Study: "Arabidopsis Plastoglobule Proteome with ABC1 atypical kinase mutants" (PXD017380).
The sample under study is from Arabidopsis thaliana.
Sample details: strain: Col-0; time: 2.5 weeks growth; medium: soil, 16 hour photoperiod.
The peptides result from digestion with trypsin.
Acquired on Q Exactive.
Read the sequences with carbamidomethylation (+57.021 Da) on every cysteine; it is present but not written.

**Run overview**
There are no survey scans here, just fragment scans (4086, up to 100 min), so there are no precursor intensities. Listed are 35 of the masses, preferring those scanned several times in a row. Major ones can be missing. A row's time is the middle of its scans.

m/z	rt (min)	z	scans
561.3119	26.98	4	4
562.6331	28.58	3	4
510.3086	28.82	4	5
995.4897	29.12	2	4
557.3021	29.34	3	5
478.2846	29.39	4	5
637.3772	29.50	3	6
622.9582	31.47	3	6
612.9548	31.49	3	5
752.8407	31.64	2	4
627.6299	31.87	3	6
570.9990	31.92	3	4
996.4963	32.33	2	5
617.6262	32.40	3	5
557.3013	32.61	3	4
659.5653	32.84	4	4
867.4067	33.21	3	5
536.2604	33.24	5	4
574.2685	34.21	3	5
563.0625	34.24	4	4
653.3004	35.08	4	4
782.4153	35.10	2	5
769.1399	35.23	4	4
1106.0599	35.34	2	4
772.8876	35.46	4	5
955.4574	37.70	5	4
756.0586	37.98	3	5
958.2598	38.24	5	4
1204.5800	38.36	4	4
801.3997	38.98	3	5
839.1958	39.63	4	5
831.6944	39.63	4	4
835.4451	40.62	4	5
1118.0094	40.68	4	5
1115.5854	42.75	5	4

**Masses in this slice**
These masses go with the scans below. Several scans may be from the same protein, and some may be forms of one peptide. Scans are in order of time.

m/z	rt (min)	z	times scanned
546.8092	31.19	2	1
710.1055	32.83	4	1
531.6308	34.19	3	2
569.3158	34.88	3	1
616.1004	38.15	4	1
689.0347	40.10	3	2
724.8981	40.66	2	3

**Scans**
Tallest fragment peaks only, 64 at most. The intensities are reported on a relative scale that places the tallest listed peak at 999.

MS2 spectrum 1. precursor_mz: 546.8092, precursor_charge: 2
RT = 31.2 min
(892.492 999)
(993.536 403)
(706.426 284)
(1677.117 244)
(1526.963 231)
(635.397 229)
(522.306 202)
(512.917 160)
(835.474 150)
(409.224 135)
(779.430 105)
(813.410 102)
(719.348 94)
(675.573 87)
Possible peptides:
#1 VTGEALIAYR (99%)
Protein: hypothetical protein (At3g62810, A0A384KE42)
Fragment matches: {"y3": 409.224, "y4": 522.306, "y5": 635.397, "y6": 706.426, "y7": 835.474, "y8": 892.492, "y9": 993.536}

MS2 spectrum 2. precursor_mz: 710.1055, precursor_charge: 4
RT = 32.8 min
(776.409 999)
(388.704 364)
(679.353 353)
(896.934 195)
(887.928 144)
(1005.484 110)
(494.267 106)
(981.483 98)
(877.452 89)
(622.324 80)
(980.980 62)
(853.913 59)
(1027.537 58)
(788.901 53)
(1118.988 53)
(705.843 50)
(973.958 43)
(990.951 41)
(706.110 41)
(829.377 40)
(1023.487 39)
Possible peptides:
#1 YAGQFKFYKLNTDESPATPGQYGVR (90%)
Protein: Thioredoxin M1, chloroplastic (At1g03680, O48737)
Fragment matches: {"y4": 494.267, "y5": 622.324, "y6": 679.353, "y7": 776.409, "y7++": 388.704, "y8": 877.452, "b8": 1005.484, "b13++": 788.901, "b15++": 896.934, "b17++": 980.980, "y10-H2O": 1027.537, "b15-H2O++": 887.928, "prec-NH3++++": 705.843, "b17++ M+1": 981.483}

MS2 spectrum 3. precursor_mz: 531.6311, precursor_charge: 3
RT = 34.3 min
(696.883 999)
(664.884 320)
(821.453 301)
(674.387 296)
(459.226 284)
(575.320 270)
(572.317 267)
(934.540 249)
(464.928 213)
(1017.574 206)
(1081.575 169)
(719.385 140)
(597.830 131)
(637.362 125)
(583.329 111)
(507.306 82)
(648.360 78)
Possible peptides:
#1 SIPTIM[+15.9949]IFVNGEKK (99%)
Protein: Thioredoxin M1, chloroplastic (At1g03680, O48737)
Fragment matches: {"y5": 575.320, "y6": 674.387, "y7": 821.453, "y8": 934.540, "y9": 1081.575, "y10++": 597.830, "y11++": 648.360, "y12++": 696.883, "y12+++": 464.928, "y9-CH4SO": 1017.574, "y12-CH4SO++": 664.884, "internal PTIM[+15.9949]": 459.226, "internal PTIM[+15.9949]I": 572.317, "internal PTIM[+15.9949]IF": 719.385}

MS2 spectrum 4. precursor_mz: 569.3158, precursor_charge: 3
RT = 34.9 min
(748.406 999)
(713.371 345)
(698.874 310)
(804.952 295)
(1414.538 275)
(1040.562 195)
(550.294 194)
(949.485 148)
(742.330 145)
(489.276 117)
Possible peptides:
#1 PIVNELAQKYAGQFK (90%)
Protein: Thioredoxin M1, chloroplastic (At1g03680, O48737)
Fragment matches: {"y6": 713.371, "y9": 1040.562, "y12++": 698.874, "y13++": 748.406, "y14++": 804.952}

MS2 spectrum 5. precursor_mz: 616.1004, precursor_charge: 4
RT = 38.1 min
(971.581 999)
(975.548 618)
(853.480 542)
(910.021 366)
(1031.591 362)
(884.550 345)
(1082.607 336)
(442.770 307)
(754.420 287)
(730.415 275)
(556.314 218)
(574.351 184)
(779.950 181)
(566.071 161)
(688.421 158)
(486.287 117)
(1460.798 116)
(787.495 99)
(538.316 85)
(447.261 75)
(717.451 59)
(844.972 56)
Possible peptides:
#1 SIPTIMIFVNGEKKDTIIGAVSK (90%)
Protein: Thioredoxin M1, chloroplastic (At1g03680, O48737)
Fragment matches: {"y6": 574.351, "y10": 1031.591, "y14++": 730.415, "y16++": 853.480, "y17++": 910.021, "y18++": 975.548, "y20++": 1082.607, "y21+++": 754.420, "y21++++": 566.071, "b14++": 779.950, "y16-NH3++": 844.972, "internal PTIMI": 556.314}

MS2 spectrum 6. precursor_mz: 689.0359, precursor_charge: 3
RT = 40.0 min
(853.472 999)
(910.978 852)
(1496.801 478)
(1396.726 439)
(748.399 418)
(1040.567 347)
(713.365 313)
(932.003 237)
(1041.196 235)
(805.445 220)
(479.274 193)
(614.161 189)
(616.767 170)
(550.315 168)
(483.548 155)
Compared with scan 4, this peptide measures about 359.16 Da heavier. Recurring here: scan 4's y6, y9 and y13++.
Possible peptides:
#1 MIDPIVNELAQKYAGQFK (90%)
Protein: Thioredoxin M1, chloroplastic (At1g03680, O48737)
Fragment matches: {"y6": 713.365, "y9": 1040.567, "y12": 1396.726, "y13++": 748.399, "y15++": 853.472, "y16++": 910.978}

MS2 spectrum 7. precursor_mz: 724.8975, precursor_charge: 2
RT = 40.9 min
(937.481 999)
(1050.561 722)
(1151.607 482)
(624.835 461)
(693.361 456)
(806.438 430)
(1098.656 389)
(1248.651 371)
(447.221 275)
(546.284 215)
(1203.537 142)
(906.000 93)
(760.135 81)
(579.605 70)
Possible peptides:
#1 SIPTIMIFVNGEK (99%)
Protein: Thioredoxin M1, chloroplastic (At1g03680, O48737)
Fragment matches: {"y4": 447.221, "y5": 546.284, "y6": 693.361, "y7": 806.438, "y8": 937.481, "y9": 1050.561, "y10": 1151.607, "y11": 1248.651, "y11++": 624.835}

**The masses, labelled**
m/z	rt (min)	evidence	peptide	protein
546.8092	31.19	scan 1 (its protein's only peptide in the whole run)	VTGEALIAYR	hypothetical protein (A0A384KE42) (rests on one peptide)
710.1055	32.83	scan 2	YAGQFKFYKLNTDESPATPGQYGVR	At1g03680
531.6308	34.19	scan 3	SIPTIM[+15.9949]IFVNGEKK	At1g03680
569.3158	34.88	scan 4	PIVNELAQKYAGQFK	At1g03680
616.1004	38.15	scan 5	SIPTIMIFVNGEKKDTIIGAVSK	At1g03680
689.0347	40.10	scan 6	MIDPIVNELAQKYAGQFK	At1g03680
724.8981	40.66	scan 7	SIPTIMIFVNGEK	At1g03680

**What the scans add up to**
- Scans 2, 3, 4, 5, 6 and 7: 6 peptides of Thioredoxin M1, chloroplastic (At1g03680, O48737). These scans cover residues 109-168 of its 179 residues.